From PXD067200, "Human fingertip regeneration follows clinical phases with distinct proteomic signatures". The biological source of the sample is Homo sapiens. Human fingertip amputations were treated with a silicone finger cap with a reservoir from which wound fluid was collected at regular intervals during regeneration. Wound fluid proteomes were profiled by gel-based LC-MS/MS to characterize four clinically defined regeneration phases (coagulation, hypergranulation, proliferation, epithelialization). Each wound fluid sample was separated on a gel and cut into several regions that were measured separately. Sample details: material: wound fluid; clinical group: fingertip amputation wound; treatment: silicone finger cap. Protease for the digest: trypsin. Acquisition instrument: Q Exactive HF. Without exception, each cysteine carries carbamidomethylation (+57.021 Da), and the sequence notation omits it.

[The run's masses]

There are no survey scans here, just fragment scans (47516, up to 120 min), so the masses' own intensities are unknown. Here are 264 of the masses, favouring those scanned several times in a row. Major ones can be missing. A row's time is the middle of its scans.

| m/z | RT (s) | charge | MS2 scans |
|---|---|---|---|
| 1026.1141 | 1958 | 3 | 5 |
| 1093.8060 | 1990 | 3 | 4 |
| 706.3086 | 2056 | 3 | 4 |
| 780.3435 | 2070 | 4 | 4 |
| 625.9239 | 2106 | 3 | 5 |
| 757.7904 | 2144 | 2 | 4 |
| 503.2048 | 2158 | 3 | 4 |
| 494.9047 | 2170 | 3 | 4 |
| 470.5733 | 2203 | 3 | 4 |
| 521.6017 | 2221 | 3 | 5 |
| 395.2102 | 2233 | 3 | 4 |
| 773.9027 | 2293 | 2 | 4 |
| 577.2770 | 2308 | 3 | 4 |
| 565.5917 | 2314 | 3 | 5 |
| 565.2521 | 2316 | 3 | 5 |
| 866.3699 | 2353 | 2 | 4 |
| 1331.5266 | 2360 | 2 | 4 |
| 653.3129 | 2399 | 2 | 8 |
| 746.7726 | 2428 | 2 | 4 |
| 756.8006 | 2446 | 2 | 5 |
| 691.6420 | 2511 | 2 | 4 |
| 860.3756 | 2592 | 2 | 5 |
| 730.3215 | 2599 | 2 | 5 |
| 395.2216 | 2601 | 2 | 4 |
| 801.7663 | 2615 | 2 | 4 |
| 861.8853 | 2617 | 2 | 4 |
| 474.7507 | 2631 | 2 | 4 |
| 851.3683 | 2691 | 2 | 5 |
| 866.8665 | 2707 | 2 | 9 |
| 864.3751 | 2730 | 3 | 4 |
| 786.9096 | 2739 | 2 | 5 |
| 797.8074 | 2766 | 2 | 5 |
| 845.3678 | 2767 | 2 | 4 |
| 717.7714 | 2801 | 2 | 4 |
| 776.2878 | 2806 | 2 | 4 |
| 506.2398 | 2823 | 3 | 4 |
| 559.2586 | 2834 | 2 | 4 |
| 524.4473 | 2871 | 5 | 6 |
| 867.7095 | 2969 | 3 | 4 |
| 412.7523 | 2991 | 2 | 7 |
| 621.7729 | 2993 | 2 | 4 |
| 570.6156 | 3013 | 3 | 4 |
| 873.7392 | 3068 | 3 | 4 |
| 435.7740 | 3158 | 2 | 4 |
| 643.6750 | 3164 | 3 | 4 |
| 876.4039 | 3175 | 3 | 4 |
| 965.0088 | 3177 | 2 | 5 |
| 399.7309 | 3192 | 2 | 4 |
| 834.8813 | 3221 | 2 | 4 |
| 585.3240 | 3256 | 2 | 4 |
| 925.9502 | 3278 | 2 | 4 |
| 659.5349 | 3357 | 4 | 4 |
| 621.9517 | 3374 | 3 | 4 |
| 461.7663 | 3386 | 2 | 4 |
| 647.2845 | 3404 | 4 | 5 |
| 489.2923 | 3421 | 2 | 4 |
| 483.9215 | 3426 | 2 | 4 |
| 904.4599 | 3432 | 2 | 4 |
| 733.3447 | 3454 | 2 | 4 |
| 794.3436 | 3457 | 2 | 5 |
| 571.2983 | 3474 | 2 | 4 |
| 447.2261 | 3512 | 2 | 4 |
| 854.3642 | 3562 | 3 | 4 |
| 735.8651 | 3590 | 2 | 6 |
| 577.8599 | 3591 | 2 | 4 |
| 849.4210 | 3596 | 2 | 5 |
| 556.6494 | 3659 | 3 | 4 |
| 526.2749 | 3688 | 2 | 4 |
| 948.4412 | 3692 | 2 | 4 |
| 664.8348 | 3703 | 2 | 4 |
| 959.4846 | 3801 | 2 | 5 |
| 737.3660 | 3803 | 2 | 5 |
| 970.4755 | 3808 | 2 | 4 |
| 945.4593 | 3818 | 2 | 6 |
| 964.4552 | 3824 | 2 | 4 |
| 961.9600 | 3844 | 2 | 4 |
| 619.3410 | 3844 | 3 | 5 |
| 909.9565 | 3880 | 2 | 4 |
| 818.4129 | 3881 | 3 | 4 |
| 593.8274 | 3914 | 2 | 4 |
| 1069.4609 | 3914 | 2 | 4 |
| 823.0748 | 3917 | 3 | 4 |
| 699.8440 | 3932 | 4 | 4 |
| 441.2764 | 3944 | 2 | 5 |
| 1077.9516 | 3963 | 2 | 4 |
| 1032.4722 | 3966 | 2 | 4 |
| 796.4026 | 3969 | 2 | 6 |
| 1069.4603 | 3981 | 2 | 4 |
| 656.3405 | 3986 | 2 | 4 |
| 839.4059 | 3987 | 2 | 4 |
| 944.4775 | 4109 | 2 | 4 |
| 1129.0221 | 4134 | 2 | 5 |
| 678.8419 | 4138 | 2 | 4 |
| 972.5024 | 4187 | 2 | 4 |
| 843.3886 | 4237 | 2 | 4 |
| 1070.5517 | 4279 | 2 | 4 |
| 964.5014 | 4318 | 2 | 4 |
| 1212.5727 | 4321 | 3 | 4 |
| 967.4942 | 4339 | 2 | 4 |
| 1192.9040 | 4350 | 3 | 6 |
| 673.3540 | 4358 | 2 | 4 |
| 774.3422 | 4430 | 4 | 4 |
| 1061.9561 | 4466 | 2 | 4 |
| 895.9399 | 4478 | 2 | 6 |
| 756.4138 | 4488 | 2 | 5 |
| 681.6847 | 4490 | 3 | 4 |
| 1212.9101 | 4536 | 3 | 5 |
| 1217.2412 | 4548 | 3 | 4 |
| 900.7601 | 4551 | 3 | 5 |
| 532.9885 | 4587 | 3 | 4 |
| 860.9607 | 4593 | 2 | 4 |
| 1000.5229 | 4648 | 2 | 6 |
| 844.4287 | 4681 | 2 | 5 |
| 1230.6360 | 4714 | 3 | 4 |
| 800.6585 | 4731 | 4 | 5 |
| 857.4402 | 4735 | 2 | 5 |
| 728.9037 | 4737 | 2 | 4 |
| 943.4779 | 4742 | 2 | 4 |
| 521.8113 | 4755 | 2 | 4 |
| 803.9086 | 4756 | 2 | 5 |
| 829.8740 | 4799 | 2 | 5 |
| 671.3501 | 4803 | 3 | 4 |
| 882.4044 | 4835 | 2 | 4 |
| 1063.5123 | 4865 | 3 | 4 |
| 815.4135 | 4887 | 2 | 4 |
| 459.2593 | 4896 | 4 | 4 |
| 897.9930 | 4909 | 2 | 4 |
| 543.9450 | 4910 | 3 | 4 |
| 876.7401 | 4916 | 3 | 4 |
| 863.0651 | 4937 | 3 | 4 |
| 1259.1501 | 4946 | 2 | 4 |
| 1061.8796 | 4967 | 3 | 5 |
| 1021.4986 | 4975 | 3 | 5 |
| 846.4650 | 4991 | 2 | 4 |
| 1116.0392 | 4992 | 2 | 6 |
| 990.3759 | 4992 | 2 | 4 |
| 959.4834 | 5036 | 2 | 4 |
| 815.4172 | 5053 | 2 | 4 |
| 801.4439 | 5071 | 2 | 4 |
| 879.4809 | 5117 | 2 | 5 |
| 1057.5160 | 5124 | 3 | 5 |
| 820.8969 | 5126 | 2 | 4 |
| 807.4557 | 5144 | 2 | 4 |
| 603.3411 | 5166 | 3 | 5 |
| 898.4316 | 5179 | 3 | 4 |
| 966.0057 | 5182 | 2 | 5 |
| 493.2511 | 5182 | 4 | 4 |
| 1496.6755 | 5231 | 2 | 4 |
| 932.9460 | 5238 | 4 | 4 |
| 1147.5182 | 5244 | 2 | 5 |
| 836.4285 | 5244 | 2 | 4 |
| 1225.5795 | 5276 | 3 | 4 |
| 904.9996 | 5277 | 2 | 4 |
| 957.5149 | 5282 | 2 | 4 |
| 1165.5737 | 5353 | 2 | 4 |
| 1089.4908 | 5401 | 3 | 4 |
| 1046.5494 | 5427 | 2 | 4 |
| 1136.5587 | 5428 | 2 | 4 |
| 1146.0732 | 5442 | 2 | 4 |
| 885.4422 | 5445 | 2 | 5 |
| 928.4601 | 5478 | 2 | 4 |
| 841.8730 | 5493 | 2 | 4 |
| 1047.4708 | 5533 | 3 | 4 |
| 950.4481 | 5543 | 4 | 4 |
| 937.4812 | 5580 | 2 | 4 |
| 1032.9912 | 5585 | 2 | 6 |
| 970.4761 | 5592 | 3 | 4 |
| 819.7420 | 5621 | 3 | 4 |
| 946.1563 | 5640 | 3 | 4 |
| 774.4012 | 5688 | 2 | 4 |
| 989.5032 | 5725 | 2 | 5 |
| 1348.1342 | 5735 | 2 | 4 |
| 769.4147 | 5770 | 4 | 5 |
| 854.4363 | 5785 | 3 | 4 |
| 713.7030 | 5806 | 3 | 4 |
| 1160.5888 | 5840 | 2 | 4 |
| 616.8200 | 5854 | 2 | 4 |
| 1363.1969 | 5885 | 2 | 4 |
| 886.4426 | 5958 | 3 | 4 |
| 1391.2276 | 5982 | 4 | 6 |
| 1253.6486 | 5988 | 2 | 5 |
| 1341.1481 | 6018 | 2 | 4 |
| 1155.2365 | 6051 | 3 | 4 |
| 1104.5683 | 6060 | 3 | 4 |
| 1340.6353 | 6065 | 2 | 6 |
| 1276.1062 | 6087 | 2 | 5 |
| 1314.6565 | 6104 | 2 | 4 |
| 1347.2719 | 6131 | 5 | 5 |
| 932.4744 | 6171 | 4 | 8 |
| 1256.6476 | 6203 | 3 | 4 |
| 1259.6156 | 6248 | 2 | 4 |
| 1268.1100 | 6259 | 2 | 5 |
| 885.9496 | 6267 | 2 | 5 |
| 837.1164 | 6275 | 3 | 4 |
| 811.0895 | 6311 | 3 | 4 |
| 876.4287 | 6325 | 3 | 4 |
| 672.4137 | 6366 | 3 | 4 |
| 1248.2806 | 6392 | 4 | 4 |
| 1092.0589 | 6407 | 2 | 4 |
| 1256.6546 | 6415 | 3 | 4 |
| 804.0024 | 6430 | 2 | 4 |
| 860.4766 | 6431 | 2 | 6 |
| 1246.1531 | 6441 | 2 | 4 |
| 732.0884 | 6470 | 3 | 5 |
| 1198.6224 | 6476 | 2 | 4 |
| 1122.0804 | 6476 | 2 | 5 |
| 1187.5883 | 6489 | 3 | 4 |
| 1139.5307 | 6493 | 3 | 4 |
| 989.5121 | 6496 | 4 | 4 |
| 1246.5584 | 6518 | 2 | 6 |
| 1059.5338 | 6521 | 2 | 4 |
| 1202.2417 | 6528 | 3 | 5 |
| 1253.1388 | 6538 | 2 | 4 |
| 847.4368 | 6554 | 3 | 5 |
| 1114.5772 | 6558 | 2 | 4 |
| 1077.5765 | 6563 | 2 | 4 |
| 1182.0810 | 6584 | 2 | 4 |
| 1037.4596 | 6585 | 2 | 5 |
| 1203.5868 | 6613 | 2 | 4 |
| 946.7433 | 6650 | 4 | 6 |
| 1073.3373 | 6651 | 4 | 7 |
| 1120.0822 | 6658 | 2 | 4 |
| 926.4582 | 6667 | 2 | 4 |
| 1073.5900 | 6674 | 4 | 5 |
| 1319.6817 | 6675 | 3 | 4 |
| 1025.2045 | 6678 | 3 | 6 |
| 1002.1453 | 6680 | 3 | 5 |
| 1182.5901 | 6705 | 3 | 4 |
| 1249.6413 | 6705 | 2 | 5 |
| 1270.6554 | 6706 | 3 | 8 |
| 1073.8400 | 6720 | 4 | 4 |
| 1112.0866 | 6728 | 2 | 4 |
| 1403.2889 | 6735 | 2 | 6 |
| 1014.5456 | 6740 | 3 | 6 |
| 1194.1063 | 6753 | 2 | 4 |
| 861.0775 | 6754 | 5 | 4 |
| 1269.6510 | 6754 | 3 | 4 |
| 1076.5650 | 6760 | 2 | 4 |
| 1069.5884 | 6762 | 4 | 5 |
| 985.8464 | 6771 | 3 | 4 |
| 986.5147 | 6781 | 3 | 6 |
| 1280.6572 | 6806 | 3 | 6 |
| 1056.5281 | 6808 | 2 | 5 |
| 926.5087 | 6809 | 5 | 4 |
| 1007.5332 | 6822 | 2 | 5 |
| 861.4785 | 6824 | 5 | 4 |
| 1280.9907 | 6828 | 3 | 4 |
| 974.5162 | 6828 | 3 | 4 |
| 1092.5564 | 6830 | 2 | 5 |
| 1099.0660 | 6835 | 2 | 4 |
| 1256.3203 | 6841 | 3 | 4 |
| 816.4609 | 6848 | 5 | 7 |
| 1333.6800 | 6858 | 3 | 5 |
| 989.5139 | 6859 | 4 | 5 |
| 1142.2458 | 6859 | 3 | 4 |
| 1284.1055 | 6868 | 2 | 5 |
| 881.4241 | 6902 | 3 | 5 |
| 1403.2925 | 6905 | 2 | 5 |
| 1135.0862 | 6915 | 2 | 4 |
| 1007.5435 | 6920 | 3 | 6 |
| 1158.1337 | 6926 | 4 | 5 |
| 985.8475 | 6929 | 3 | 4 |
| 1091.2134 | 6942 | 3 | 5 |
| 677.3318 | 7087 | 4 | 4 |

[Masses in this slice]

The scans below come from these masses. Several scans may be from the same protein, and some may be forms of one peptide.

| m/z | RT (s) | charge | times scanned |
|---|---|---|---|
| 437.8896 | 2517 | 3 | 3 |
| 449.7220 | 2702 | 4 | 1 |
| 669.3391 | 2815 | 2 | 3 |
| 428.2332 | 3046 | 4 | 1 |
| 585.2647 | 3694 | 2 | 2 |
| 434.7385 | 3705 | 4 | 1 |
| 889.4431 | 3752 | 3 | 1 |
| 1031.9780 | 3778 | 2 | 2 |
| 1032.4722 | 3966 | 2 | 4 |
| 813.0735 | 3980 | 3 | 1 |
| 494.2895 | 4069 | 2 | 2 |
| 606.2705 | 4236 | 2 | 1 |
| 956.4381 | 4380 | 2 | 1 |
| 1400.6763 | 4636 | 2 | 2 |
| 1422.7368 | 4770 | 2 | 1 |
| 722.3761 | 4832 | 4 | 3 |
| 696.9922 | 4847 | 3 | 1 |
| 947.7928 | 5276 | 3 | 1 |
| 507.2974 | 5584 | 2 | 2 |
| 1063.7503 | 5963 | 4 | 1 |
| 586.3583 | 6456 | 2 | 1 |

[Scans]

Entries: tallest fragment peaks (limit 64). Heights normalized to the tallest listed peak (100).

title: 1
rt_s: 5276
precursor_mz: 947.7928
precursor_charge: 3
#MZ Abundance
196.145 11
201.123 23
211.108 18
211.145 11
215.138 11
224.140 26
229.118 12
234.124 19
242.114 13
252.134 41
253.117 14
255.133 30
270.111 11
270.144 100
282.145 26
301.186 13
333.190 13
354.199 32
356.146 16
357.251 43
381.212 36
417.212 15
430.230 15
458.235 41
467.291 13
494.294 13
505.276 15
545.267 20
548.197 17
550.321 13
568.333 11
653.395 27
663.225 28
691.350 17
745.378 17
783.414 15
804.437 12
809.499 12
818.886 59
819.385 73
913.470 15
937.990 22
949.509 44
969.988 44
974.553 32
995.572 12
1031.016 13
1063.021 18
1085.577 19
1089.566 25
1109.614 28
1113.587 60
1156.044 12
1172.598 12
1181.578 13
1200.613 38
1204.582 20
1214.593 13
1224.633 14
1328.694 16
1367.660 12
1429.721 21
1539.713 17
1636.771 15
Putative IDs:
1. [Acetyl]-LNFNGEGEPEELM[Oxidation]VDNWRPAQPLK 0.30
Fragment annotation: 252.134 (b2-H2O); 253.117 (b2-NH3); 270.144 (b2); 356.146 (EPE internal); 357.251 (y3); 417.212 (b3); 653.395 (y6); 783.414 (y13-H2O(2+)); 809.499 (y7); 937.990 (y16-CH4SO(2+)); 969.988 (y16(2+)); 995.572 (y8); 1031.016 (y18-CH4SO(2+)); 1063.021 (y18(2+)); 1109.614 (y9); 1156.044 (y20(2+)); 1224.633 (y10)

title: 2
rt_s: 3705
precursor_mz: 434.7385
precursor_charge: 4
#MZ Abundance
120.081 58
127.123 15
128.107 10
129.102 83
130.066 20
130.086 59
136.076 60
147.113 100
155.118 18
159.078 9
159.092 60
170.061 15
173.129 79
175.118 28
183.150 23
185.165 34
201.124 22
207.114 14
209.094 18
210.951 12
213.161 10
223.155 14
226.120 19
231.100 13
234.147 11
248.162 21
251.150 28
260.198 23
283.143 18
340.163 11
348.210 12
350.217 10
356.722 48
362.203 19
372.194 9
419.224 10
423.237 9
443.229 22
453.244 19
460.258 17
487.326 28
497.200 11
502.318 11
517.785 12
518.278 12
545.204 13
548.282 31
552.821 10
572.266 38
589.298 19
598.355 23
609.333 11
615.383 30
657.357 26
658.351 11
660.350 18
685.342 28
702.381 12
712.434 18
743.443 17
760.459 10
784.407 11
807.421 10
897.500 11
Putative IDs:
1. [Delta:H(2)C(2)]-KYAAELHLVHWNTK 0.90
Fragment annotation: 127.123 (a1); 129.102 (y1-H2O); 130.086 (y1-NH3); 136.076 (imm. Y); 147.113 (y1); 155.118 (b1); 159.092 (imm. W); 248.162 (y2); 350.217 (HLV internal); 362.203 (y3); 372.194 (b3-NH3); 443.229 (b4-NH3); 460.258 (b4); 517.785 (y8(2+)); 548.282 (y4); 572.266 (b5-NH3); 589.298 (b5); 685.342 (y5); 702.381 (b6); 784.407 (y6); 897.500 (y7)

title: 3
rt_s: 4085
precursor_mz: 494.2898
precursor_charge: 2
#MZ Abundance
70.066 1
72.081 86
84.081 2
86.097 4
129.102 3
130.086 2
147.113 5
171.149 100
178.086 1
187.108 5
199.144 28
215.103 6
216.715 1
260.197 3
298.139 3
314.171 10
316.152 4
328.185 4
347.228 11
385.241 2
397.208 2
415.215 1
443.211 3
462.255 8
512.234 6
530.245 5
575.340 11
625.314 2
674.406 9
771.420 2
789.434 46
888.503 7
Putative IDs:
1. VVDVLDSIK 0.99
Fragment annotation: 72.081 (imm. V); 84.081 (imm. K-NH3); 86.097 (imm. L/I); 129.102 (y1-H2O); 130.086 (y1-NH3); 147.113 (y1); 171.149 (a2); 187.108 (VD-CO internal); 199.144 (b2); 215.103 (VD internal); 260.197 (y2); 298.139 (LDS-H2O internal); 314.171 (b3); 316.152 (LDS internal); 328.185 (DVL internal); 347.228 (y3); 415.215 (VLDS internal); 443.211 (DVLD internal); 462.255 (y4); 575.340 (y5); 674.406 (y6); 771.420 (y7-H2O); 789.434 (y7); 888.503 (y8)

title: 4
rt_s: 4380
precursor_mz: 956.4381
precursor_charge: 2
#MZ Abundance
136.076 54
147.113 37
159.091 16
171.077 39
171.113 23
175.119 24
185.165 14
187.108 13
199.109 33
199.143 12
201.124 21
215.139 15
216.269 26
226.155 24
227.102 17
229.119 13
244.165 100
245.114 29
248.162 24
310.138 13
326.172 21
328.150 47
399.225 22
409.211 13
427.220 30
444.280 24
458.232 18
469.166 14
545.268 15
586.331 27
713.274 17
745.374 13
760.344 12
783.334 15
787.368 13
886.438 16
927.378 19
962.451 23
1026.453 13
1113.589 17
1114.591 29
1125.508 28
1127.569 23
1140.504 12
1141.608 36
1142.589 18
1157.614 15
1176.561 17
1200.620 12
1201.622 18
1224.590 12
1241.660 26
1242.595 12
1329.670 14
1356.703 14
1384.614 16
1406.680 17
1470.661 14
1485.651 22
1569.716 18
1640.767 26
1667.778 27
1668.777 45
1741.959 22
Putative IDs:
1. TPEVTCVVVDVSHEDPE 0.99
Fragment annotation: 171.113 (a2); 199.109 (b2); 227.102 (y2-H2O); 245.114 (y2); 310.138 (b3-H2O); 326.172 (PEV internal); 328.150 (b3); 399.225 (a4); 409.211 (b4-H2O); 427.220 (b4); 469.166 (SHED internal); 713.274 (y6); 787.368 (b7); 886.438 (b8); 927.378 (y8); 1026.453 (y9); 1125.508 (y10); 1224.590 (y11); 1384.614 (y12); 1485.651 (y13); 1667.778 (b15); 1668.777 (b15 13C)

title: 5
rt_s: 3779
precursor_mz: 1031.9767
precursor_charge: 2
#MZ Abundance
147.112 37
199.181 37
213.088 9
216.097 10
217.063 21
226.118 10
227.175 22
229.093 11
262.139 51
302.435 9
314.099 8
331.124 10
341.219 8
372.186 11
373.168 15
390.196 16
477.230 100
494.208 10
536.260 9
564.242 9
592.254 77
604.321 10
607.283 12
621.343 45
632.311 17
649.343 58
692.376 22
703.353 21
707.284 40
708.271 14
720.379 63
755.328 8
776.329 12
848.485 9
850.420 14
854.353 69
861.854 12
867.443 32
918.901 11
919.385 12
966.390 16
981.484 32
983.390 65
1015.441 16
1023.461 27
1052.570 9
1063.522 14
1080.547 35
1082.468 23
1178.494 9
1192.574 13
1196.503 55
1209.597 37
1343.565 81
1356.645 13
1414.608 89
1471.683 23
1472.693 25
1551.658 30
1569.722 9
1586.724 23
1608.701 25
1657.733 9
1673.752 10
Putative IDs:
1. ILNNGHAFNVEFDDSQDK 0.99
Fragment annotation: 147.112 (y1); 199.181 (a2); 216.097 (SQ internal); 227.175 (b2); 229.093 (NN internal); 262.139 (y2); 331.124 (DSQ internal); 341.219 (b3); 372.186 (y3-H2O); 373.168 (y3-NH3); 390.196 (y3); 477.230 (y4); 592.254 (y5); 621.343 (a6); 632.311 (b6-NH3); 649.343 (b6); 703.353 (b7-NH3); 707.284 (y6); 720.379 (b7); 776.329 (y13(2+)); 850.420 (b8-NH3); 854.353 (y7); 867.443 (b8); 918.901 (y16(2+)); 981.484 (b9); 983.390 (y8); 1023.461 (precursor-NH3(2+)); 1063.522 (b10-NH3); 1080.547 (b10); 1082.468 (y9); 1178.494 (y10-H2O); 1192.574 (b11-NH3); 1196.503 (y10); 1209.597 (b11); 1343.565 (y11); 1356.645 (b12); 1414.608 (y12); 1471.683 (b13); 1472.693 (b13 13C); 1551.658 (y13); 1586.724 (b14); 1608.701 (y14); 1673.752 (b15)

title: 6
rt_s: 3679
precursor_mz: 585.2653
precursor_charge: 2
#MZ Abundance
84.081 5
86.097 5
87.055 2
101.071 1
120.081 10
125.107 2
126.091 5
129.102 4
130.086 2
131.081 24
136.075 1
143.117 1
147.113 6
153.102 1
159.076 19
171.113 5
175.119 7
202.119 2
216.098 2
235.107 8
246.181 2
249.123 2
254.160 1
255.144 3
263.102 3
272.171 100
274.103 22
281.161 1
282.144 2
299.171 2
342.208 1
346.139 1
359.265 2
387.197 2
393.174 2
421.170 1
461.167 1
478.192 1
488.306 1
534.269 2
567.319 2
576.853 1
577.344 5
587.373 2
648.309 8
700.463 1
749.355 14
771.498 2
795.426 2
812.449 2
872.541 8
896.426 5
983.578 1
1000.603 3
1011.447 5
Putative IDs:
1. SADFTNFDPR 0.99
Fragment annotation: 87.055 (imm. N); 120.081 (imm. F); 131.081 (a2); 159.076 (b2); 175.119 (y1); 216.098 (TN internal); 235.107 (DF-CO internal); 249.123 (FT internal); 254.160 (y2-H2O); 255.144 (y2-NH3); 263.102 (DF internal); 272.171 (y2); 274.103 (b3); 387.197 (y3); 393.174 (a4); 421.170 (b4); 478.192 (DFTN internal); 534.269 (y4); 648.309 (y5); 749.355 (y6); 896.426 (y7); 1011.447 (y8)

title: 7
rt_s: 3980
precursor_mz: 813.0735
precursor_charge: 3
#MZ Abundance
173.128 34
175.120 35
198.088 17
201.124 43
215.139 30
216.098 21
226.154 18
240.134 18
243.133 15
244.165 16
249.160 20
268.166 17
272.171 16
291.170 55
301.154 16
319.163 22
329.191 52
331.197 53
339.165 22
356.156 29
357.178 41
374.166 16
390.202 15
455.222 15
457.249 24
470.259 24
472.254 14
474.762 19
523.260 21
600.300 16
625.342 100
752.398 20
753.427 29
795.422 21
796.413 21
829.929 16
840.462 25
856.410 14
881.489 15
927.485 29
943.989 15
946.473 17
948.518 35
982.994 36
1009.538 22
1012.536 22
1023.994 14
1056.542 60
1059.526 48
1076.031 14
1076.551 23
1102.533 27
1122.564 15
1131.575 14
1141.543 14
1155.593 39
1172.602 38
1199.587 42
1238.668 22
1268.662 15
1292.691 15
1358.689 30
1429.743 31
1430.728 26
Putative IDs:
1. ASQSVS[Dehydrated]SSYLSWYQQKPGQAPR 0.20
2. ASQSVSS[Dehydrated]SYLSWYQQKPGQAPR 0.20
3. ASQSVSSS[Dehydrated]YLSWYQQKPGQAPR 0.20
4. ASQSVSSSYLS[Dehydrated]WYQQKPGQAPR 0.20
Fragment annotation, taking the likeliest candidate: 175.120 (y1); 272.171 (y2); 356.156 (b4-H2O); 374.166 (b4); 455.222 (b5-H2O); 625.342 (y6); 753.427 (y7); 881.489 (y8); 982.994 (y17(2+)); 1009.538 (y9); 1023.994 (y18-NH3(2+)); 1076.031 (y19(2+)); 1155.593 (y10-NH3); 1172.602 (y10); 1358.689 (y11)

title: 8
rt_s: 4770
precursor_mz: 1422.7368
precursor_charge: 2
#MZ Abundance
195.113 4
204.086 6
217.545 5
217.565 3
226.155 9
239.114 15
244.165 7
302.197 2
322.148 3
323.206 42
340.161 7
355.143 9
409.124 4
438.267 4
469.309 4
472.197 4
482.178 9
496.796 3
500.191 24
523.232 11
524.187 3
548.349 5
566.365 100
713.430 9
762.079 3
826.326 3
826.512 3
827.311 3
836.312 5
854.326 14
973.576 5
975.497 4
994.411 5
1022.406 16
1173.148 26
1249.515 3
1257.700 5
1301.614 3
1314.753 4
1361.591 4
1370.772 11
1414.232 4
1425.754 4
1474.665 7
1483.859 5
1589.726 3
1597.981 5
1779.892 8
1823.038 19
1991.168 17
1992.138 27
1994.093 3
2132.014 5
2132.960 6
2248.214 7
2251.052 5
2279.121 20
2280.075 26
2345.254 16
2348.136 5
Putative IDs:
1. THTCPPCPAPELLGGPSVFLFPPKPK 0.99
Fragment annotation: 195.113 (PP internal); 226.155 (y2-H2O); 239.114 (b2); 244.165 (y2); 322.148 (b3-H2O); 323.206 (PPK internal); 340.161 (b3); 355.143 (CPP internal); 469.309 (y4); 472.197 (a4); 482.178 (b4-H2O); 500.191 (b4); 523.232 (PPCPA internal); 566.365 (y5); 713.430 (y6); 826.326 (a7); 826.512 (y7); 836.312 (b7-H2O); 854.326 (b7); 973.576 (y8); 1022.406 (b9); 1173.148 (y22(2+)); 1361.591 (b12); 1370.772 (y13); 1414.232 (precursor-NH3(2+)); 1474.665 (b13); 1483.859 (y14); 1823.038 (y17); 2132.014 (b20); 2248.214 (y21); 2279.121 (b21); 2345.254 (y22)

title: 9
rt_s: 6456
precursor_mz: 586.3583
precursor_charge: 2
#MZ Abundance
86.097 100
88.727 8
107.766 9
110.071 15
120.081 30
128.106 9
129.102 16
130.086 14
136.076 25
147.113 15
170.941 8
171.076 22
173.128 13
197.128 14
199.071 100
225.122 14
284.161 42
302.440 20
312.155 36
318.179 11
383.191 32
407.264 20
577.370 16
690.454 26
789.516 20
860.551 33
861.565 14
Putative IDs:
1. [Delta:H(2)C(2)]-DGLAVLGIFLK 0.85
Fragment annotation: 86.097 (imm. L/I); 120.081 (imm. F); 129.102 (y1-H2O); 130.086 (y1-NH3); 147.113 (y1); 171.076 (a2); 199.071 (b2); 284.161 (a3); 312.155 (b3); 318.179 (GIF internal); 383.191 (b4); 407.264 (y3); 577.370 (y5); 690.454 (y6); 789.516 (y7); 860.551 (y8)

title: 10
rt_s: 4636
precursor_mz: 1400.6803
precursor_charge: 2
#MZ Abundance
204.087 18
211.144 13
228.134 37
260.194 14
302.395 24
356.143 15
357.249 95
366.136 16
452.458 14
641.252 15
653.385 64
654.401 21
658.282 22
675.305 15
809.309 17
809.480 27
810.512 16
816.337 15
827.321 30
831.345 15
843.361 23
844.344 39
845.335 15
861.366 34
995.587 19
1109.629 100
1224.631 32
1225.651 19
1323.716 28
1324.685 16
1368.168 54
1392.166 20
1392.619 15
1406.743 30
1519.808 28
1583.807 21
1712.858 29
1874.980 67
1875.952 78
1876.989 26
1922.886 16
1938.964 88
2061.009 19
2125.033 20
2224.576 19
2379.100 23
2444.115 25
Putative IDs:
1. LNFNGEGEPEELM[Oxidation]VDNWRPAQPLK selected as M+1 0.99
Fragment annotation: 211.144 (PL internal); 228.134 (b2); 260.194 (y2); 356.143 (EPE internal); 357.249 (y3); 653.385 (y6); 658.282 (b6-NH3); 675.305 (b6); 809.480 (y7); 843.361 (b8-H2O); 844.344 (b8-NH3); 861.366 (b8); 995.587 (y8); 1109.629 (y9); 1224.631 (y10); 1323.716 (y11); 1368.168 (precursor-CH4SO(2+)); 1406.743 (y12-CH4SO); 1583.807 (y13); 1712.858 (y14); 1938.964 (y16); 2125.033 (y18); 2379.100 (b21-CH4SO)

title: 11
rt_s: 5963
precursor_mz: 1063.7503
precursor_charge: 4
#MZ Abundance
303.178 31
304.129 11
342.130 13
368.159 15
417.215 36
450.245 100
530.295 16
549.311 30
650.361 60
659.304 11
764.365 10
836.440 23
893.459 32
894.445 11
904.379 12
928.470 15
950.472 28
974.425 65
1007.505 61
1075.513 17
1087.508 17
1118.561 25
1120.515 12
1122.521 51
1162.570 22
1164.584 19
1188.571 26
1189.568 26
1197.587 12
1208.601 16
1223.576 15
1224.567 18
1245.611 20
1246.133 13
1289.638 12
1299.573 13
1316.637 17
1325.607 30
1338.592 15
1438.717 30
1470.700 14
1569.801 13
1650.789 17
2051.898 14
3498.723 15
Putative IDs:
1. GYFLSGWHTIYLPDCRPLTVLCDM[Oxidation]DTDGGGWTVFQR selected as M+2 0.85
Fragment annotation: 303.178 (y2); 368.159 (b3); 450.245 (y3); 549.311 (y4); 650.361 (y5); 836.440 (y6); 893.459 (y7); 950.472 (y8); 1007.505 (y9); 1122.521 (y10); 1162.570 (b10); 1223.576 (y11); 1245.611 (b21(2+)); 1316.637 (b22-H2O(2+)); 1325.607 (b11); 1338.592 (y12); 1438.717 (b12); 1650.789 (b14)

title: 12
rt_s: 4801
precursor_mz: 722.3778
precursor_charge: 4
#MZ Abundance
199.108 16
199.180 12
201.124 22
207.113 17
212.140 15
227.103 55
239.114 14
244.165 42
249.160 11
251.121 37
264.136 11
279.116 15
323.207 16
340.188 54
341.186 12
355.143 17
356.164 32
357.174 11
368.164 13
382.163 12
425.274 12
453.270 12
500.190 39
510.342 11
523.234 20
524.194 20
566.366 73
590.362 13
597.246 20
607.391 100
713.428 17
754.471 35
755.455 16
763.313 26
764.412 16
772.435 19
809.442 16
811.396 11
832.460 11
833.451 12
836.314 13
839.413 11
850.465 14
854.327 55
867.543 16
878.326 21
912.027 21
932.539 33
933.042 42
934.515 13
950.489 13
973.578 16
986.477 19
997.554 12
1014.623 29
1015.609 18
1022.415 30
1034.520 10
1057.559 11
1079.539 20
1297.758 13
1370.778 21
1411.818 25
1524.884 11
Putative IDs: unknown

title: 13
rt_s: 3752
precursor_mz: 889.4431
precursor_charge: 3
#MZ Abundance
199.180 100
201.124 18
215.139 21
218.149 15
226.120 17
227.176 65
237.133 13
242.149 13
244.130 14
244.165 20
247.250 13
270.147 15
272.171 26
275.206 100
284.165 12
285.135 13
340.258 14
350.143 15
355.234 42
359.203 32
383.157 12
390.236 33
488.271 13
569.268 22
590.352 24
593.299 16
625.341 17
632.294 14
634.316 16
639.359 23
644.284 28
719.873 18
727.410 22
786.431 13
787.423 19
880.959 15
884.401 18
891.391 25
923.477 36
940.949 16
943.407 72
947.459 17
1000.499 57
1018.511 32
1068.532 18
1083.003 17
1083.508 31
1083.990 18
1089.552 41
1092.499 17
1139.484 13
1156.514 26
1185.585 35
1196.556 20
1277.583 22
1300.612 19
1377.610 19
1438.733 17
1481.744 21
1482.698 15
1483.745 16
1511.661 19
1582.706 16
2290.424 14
Putative IDs:
1. LIQFHFHWGSLDGQGSEHTVDKK 0.99
Fragment annotation: 199.180 (a2); 201.124 (SL internal); 227.176 (b2); 242.149 (IQ internal); 244.130 (DK internal); 275.206 (y2); 285.135 (FH internal); 355.234 (b3); 390.236 (y3); 590.352 (y5); 593.299 (y11(2+)); 639.359 (b5); 727.410 (y6); 786.431 (b6); 923.477 (b7); 940.949 (y17(2+)); 1000.499 (y9); 1083.003 (y19(2+)); 1083.508 (y19(2+) 13C); 1185.585 (y11); 1196.556 (b21(2+)); 1300.612 (y12); 1481.744 (b12); 1482.698 (y14-H2O)

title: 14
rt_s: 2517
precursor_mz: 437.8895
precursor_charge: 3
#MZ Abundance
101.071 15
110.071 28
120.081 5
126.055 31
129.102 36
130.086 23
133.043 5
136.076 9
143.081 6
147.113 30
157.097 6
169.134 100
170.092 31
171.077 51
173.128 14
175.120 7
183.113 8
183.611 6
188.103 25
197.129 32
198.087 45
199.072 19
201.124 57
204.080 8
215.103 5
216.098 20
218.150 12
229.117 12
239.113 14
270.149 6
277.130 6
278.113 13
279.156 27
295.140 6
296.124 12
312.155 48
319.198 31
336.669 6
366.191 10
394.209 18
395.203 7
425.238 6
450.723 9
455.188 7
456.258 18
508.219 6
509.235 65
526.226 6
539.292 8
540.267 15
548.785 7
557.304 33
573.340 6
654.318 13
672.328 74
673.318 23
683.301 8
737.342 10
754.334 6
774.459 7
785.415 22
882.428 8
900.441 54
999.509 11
Putative IDs:
1. QSPVDIDTHTAK 0.99
Fragment annotation: 101.071 (a1); 110.071 (imm. H); 129.102 (y1-H2O); 130.086 (y1-NH3); 147.113 (y1); 169.134 (PV-CO internal); 188.103 (a2); 197.129 (PV internal); 198.087 (b2-H2O); 199.072 (b2-NH3); 201.124 (y2-NH3); 215.103 (VD internal); 216.098 (b2); 218.150 (y2); 229.117 (DI internal); 239.113 (TH internal); 270.149 (y5-H2O(2+)); 279.156 (y5(2+)); 295.140 (b3-H2O); 296.124 (b3-NH3); 312.155 (PVD internal); 319.198 (y3); 336.669 (y6(2+)); 366.191 (y10(3+)); 394.209 (b4-H2O); 395.203 (y11(3+)); 425.238 (PVDI internal); 450.723 (y8(2+)); 455.188 (DTHT internal); 456.258 (y4); 509.235 (b5-H2O); 539.292 (y5-H2O); 540.267 (PVDID internal); 548.785 (y10(2+)); 557.304 (y5); 654.318 (y6-H2O); 672.328 (y6); 737.342 (b7-H2O); 785.415 (y7); 882.428 (y8-H2O); 900.441 (y8); 999.509 (y9)

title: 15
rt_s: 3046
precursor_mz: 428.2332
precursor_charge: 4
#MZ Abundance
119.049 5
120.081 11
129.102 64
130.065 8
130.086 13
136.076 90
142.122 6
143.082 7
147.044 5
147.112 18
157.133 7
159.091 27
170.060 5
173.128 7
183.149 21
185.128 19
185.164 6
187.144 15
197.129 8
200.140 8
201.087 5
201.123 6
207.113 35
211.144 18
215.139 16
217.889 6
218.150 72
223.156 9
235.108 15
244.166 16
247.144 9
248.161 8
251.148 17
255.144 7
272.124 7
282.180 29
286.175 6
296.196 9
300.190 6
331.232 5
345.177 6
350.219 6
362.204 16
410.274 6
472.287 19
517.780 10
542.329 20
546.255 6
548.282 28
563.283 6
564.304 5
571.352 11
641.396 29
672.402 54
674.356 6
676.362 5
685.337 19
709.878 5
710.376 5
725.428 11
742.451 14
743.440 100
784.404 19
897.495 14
Compared with scan 2, the neutral mass is about 26.02 Da lighter. Recurring here: that scan's y1, y2, y3, y4, y5, y6, y7 and y8(2+). Shifted by that mass: scan 2's b5 to 563.283, b6 to 676.362.
Putative IDs:
1. KYAAELHLVHWNTK 0.99
Fragment annotation: 129.102 (y1-H2O); 130.086 (y1-NH3); 136.076 (imm. Y); 147.112 (y1); 159.091 (imm. W); 248.161 (y2); 272.124 (AAE internal); 345.177 (y3-NH3); 350.219 (HLV internal); 362.204 (y3); 517.780 (y8(2+)); 546.255 (b5-NH3); 548.282 (y4); 563.283 (b5); 674.356 (y11(2+)); 676.362 (b6); 685.337 (y5); 709.878 (y12(2+)); 710.376 (y12(2+) 13C); 784.404 (y6); 897.495 (y7)

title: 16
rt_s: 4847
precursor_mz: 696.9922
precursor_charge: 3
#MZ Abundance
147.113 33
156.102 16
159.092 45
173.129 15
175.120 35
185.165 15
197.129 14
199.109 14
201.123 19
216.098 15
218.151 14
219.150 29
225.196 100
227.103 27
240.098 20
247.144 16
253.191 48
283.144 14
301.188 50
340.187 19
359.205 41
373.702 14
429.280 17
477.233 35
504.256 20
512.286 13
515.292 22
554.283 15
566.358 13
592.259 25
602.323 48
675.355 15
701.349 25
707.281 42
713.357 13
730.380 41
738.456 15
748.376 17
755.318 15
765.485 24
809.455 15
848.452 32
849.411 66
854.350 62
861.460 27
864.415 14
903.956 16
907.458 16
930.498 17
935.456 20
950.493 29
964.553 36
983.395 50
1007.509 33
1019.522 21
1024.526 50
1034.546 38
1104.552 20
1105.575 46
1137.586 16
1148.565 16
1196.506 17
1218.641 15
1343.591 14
Compared with scan 5, this peptide measures about 26.02 Da heavier. The peaks in common include scan 5's y1, y4, y5, y6, y7, y8, y10 and y11. Shifted by that mass: that scan's b2 to 253.191, b6 to 675.355, b9 to 1007.509.
Putative IDs:
1. [Delta:H(2)C(2)]-ILNNGHAFNVEFDDSQDK 0.80
Fragment annotation: 147.113 (y1); 225.196 (a2); 253.191 (b2); 373.702 (b7(2+)); 477.233 (y4); 504.256 (b9(2+)); 592.259 (y5); 675.355 (b6); 707.281 (y6); 854.350 (y7); 983.395 (y8); 1007.509 (b9); 1196.506 (y10); 1343.591 (y11)

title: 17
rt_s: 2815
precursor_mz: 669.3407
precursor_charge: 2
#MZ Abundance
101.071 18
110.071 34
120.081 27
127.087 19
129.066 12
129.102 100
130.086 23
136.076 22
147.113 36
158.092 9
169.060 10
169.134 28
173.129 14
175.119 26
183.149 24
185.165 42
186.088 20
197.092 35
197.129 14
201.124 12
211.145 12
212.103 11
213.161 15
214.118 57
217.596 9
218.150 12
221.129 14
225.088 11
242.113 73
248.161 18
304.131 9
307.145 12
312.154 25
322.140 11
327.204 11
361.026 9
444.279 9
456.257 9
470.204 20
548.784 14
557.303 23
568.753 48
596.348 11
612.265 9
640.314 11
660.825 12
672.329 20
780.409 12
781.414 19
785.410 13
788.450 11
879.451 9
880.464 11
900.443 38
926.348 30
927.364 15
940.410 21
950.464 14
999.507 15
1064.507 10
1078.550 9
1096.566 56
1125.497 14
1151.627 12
Compared with scan 14, the neutral mass is about 26.02 Da heavier. The peaks in common include scan 14's y2, y4, y5, y6, y7, y8, y9 and y10(2+). Shifted by that mass: scan 14's b2 to 242.113.
Putative IDs:
1. [Delta:H(2)C(2)]-QSPVDIDTHTAK 0.70
Fragment annotation: 101.071 (imm. Q); 110.071 (imm. H); 127.087 (a1); 129.102 (y1-H2O); 130.086 (y1-NH3); 147.113 (y1); 201.124 (y2-NH3); 214.118 (a2); 218.150 (y2); 225.088 (b2-NH3); 242.113 (b2); 312.154 (PVD internal); 322.140 (b3-NH3); 456.257 (y4); 548.784 (y10(2+)); 557.303 (y5); 660.825 (precursor-NH3(2+)); 672.329 (y6); 785.410 (y7); 900.443 (y8); 999.507 (y9); 1078.550 (y10-H2O); 1096.566 (y10)

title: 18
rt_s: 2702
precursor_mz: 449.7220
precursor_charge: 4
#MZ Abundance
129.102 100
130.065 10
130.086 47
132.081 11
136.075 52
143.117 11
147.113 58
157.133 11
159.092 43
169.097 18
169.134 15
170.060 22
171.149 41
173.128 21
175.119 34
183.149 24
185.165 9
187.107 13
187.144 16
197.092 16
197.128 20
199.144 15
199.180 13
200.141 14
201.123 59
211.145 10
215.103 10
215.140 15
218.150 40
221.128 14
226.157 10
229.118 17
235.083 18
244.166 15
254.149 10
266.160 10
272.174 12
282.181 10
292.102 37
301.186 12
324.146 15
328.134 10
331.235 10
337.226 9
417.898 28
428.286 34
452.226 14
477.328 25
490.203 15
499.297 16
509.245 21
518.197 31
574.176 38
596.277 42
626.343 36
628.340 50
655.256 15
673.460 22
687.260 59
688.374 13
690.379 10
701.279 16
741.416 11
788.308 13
Putative IDs:
1. HN[Ammonia-loss]GPEHWHKDFPIAK 0.70
Fragment annotation: 129.102 (y1-H2O); 130.086 (y1-NH3); 147.113 (y1); 159.092 (imm. W); 200.141 (y2-H2O); 201.123 (y2-NH3); 218.150 (y2); 235.083 (b2); 282.181 (PIA internal); 292.102 (b3); 328.134 (b6(2+)); 331.235 (y3); 428.286 (y4); 490.203 (a5); 518.197 (b5); 655.256 (b6); 690.379 (y6)

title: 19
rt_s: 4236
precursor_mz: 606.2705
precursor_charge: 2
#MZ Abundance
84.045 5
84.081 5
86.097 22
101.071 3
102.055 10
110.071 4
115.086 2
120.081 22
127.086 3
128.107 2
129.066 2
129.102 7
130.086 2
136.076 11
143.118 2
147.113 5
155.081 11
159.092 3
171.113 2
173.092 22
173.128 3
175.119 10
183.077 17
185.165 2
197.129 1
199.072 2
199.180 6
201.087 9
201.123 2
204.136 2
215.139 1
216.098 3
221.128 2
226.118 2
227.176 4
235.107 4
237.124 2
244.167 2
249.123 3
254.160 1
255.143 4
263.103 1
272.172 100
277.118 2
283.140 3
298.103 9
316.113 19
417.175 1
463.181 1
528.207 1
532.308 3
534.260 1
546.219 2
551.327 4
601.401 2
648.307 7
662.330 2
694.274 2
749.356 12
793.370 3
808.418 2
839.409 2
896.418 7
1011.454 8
Relative to scan 6, the neutral mass is about 42.01 Da heavier. The peaks in common include scan 6's y1, y2, y4, y5, y6, y7 and y8. Shifted by that mass: that scan's b2 to 201.087, b3 to 316.113, b4 to 463.181.
Putative IDs:
1. [Acetyl]-SADFTNFDPR 0.85
Fragment annotation: 102.055 (a1); 120.081 (imm. F); 173.092 (a2); 175.119 (y1); 183.077 (b2-H2O); 201.087 (b2); 216.098 (TN internal); 221.128 (FT-CO internal); 235.107 (DF-CO internal); 249.123 (FT internal); 254.160 (y2-H2O); 255.143 (y2-NH3); 263.103 (DF internal); 272.172 (y2); 298.103 (b3-H2O); 316.113 (b3); 463.181 (b4); 534.260 (y4); 546.219 (b5-H2O); 648.307 (y5); 749.356 (y6); 896.418 (y7); 1011.454 (y8)

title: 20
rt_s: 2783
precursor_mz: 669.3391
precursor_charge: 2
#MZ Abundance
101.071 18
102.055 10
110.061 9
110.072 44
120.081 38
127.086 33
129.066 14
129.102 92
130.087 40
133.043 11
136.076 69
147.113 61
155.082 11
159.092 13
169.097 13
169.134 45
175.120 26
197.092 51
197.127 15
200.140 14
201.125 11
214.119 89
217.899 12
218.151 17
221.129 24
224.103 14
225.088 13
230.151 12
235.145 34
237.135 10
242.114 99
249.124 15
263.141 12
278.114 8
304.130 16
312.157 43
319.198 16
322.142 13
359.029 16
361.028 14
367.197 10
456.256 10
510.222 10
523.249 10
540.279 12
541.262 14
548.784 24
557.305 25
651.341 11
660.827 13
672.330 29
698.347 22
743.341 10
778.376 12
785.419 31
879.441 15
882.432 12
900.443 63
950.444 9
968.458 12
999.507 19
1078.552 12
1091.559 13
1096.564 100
Against scan 14, the neutral mass is about 26.02 Da heavier. Recurring here: scan 14's y3, y4, y5, y6, y7, y8, y9 and y10(2+). Moved by the same mass: that scan's b2 to 242.114.
Putative IDs:
1. [Delta:H(2)C(2)]-QSPVDIDTHTAK 0.85
Fragment annotation: 101.071 (imm. Q); 110.072 (imm. H); 127.086 (a1); 129.102 (y1-H2O); 130.087 (y1-NH3); 147.113 (y1); 155.082 (b1); 169.134 (PV-CO internal); 197.127 (PV internal); 200.140 (y2-H2O); 201.125 (y2-NH3); 214.119 (a2); 218.151 (y2); 224.103 (b2-H2O); 225.088 (b2-NH3); 242.114 (b2); 312.157 (PVD internal); 319.198 (y3); 322.142 (b3-NH3); 456.256 (y4); 540.279 (y5-NH3); 548.784 (y10(2+)); 557.305 (y5); 660.827 (precursor-NH3(2+)); 672.330 (y6); 785.419 (y7); 900.443 (y8); 999.507 (y9); 1078.552 (y10-H2O); 1096.564 (y10)

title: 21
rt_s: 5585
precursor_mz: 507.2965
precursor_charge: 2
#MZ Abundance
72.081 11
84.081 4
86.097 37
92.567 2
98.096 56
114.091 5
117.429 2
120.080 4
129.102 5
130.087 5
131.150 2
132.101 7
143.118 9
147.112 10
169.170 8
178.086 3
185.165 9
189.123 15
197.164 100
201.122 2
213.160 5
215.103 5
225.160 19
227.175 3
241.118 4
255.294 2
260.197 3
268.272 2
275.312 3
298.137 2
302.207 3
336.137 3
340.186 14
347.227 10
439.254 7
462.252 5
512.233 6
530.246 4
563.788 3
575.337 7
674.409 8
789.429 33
Compared with scan 3, the neutral mass is about 26.01 Da heavier. The peaks in common include that scan's y1, y2, y3, y4, y5, y6 and y7. Moved by the same mass: that scan's b2 to 225.160, b3 to 340.186.
Putative IDs:
1. [Delta:H(2)C(2)]-VVDVLDSIK 0.85
Fragment annotation: 72.081 (imm. V); 84.081 (imm. K-NH3); 86.097 (imm. L/I); 98.096 (a1); 129.102 (y1-H2O); 130.087 (y1-NH3); 147.112 (y1); 185.165 (VL-CO internal); 197.164 (a2); 201.122 (SI internal); 213.160 (VL internal); 215.103 (VD internal); 225.160 (b2); 260.197 (y2); 340.186 (b3); 347.227 (y3); 439.254 (b4); 462.252 (y4); 575.337 (y5); 674.409 (y6); 789.429 (y7)

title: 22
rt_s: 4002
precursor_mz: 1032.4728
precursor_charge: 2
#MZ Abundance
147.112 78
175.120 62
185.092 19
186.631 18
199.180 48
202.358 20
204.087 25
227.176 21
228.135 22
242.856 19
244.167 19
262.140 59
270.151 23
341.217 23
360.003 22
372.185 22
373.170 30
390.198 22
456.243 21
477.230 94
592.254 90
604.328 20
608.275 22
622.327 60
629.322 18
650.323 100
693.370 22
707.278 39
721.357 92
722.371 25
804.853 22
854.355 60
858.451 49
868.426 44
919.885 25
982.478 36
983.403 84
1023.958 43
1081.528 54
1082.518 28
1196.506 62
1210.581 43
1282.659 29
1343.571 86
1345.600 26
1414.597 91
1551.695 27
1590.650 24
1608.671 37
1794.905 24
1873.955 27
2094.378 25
Relative to scan 5, this peptide measures about 0.99 Da heavier. Recurring here: scan 5's y5, y6, y7, y8, y10, y11, y12 and y14. Moved by the same mass: scan 5's b6 to 650.323, b7 to 721.357, b8 to 868.426, b9 to 982.478, b10 to 1081.528.
Putative IDs:
1. ILNN[Deamidated]GHAFNVEFDDSQDK 0.99
Fragment annotation: 147.112 (y1); 199.180 (a2); 227.176 (b2); 228.135 (LN internal); 262.140 (y2); 341.217 (b3); 372.185 (y3-H2O); 373.170 (y3-NH3); 390.198 (y3); 456.243 (b4); 477.230 (y4); 592.254 (y5); 622.327 (a6); 650.323 (b6); 693.370 (a7); 707.278 (y6); 721.357 (b7); 804.853 (y14(2+)); 854.355 (y7); 868.426 (b8); 982.478 (b9); 983.403 (y8); 1023.958 (precursor-NH3(2+)); 1081.528 (b10); 1196.506 (y10); 1210.581 (b11); 1343.571 (y11); 1414.597 (y12); 1551.695 (y13); 1608.671 (y14)

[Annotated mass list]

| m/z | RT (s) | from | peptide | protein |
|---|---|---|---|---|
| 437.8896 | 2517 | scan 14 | QSPVDIDTHTAK | CA2 |
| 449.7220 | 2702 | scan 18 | HN[Ammonia-loss]GPEHWHKDFPIAK (uncertain) | CA2, if the peptide is right |
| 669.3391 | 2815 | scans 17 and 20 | [Delta:H(2)C(2)]-QSPVDIDTHTAK | CA2 |
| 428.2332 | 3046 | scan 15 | KYAAELHLVHWNTK | CA2 |
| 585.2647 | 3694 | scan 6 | SADFTNFDPR | CA2 |
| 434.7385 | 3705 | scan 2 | [Delta:H(2)C(2)]-KYAAELHLVHWNTK | CA2 |
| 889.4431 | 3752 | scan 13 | LIQFHFHWGSLDGQGSEHTVDKK | CA2 |
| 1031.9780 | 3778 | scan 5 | ILNNGHAFNVEFDDSQDK | CA2 |
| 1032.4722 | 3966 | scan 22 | ILNN[Deamidated]GHAFNVEFDDSQDK | CA2 |
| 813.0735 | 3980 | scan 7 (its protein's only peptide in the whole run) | ASQSVS[Dehydrated]SSYLSWYQQKPGQAPR (site uncertain) | IGKV3D-7 (rests on one peptide) |
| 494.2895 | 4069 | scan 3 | VVDVLDSIK | CA2 |
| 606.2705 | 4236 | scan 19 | [Acetyl]-SADFTNFDPR | CA2 |
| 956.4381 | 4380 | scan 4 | TPEVTCVVVDVSHEDPE | Immunoglobulin gamma-1 heavy chain (P0DOX5) (or a close relative) |
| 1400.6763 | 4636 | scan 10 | LNFNGEGEPEELM[Oxidation]VDNWRPAQPLK selected as M+1 | CA2 |
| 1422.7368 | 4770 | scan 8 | THTCPPCPAPELLGGPSVFLFPPKPK | Immunoglobulin gamma-1 heavy chain (P0DOX5) (or a close relative) |
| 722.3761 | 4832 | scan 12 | unlabelled | - |
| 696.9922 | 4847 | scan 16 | [Delta:H(2)C(2)]-ILNNGHAFNVEFDDSQDK (uncertain) | CA2, if the peptide is right |
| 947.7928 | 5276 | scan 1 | [Acetyl]-LNFNGEGEPEELM[Oxidation]VDNWRPAQPLK (only a guess) | CA2, if the peptide is right |
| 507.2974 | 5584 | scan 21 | [Delta:H(2)C(2)]-VVDVLDSIK | CA2 |
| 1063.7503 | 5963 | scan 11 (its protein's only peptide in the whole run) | GYFLSGWHTIYLPDCRPLTVLCDM[Oxidation]DTDGGGWTVFQR selected as M+2 | FCN1 (rests on one peptide) |
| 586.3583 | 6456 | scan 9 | [Delta:H(2)C(2)]-DGLAVLGIFLK | CA2 (or a close relative) |

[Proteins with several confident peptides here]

- Scans 2, 3, 5, 6, 9, 10, 13, 14, 15, 19, 20, 21 and 22: 8 peptides of Carbonic anhydrase 2 (CA2, P00918). These scans cover residues 28-39, 59-76, 90-126, 138-148, 159-167, 172-181 and 228-251 of its 260 residues. 1 of the peptides could also come from a close relative. Scans 1, 16, 17 and 18 may belong here too.
- Scans 4 and 8: 2 peptides of Immunoglobulin gamma-1 heavy chain (P0DOX5). These scans cover residues 225-250 and 258-274 of its 449 residues. Each could also come from a close relative.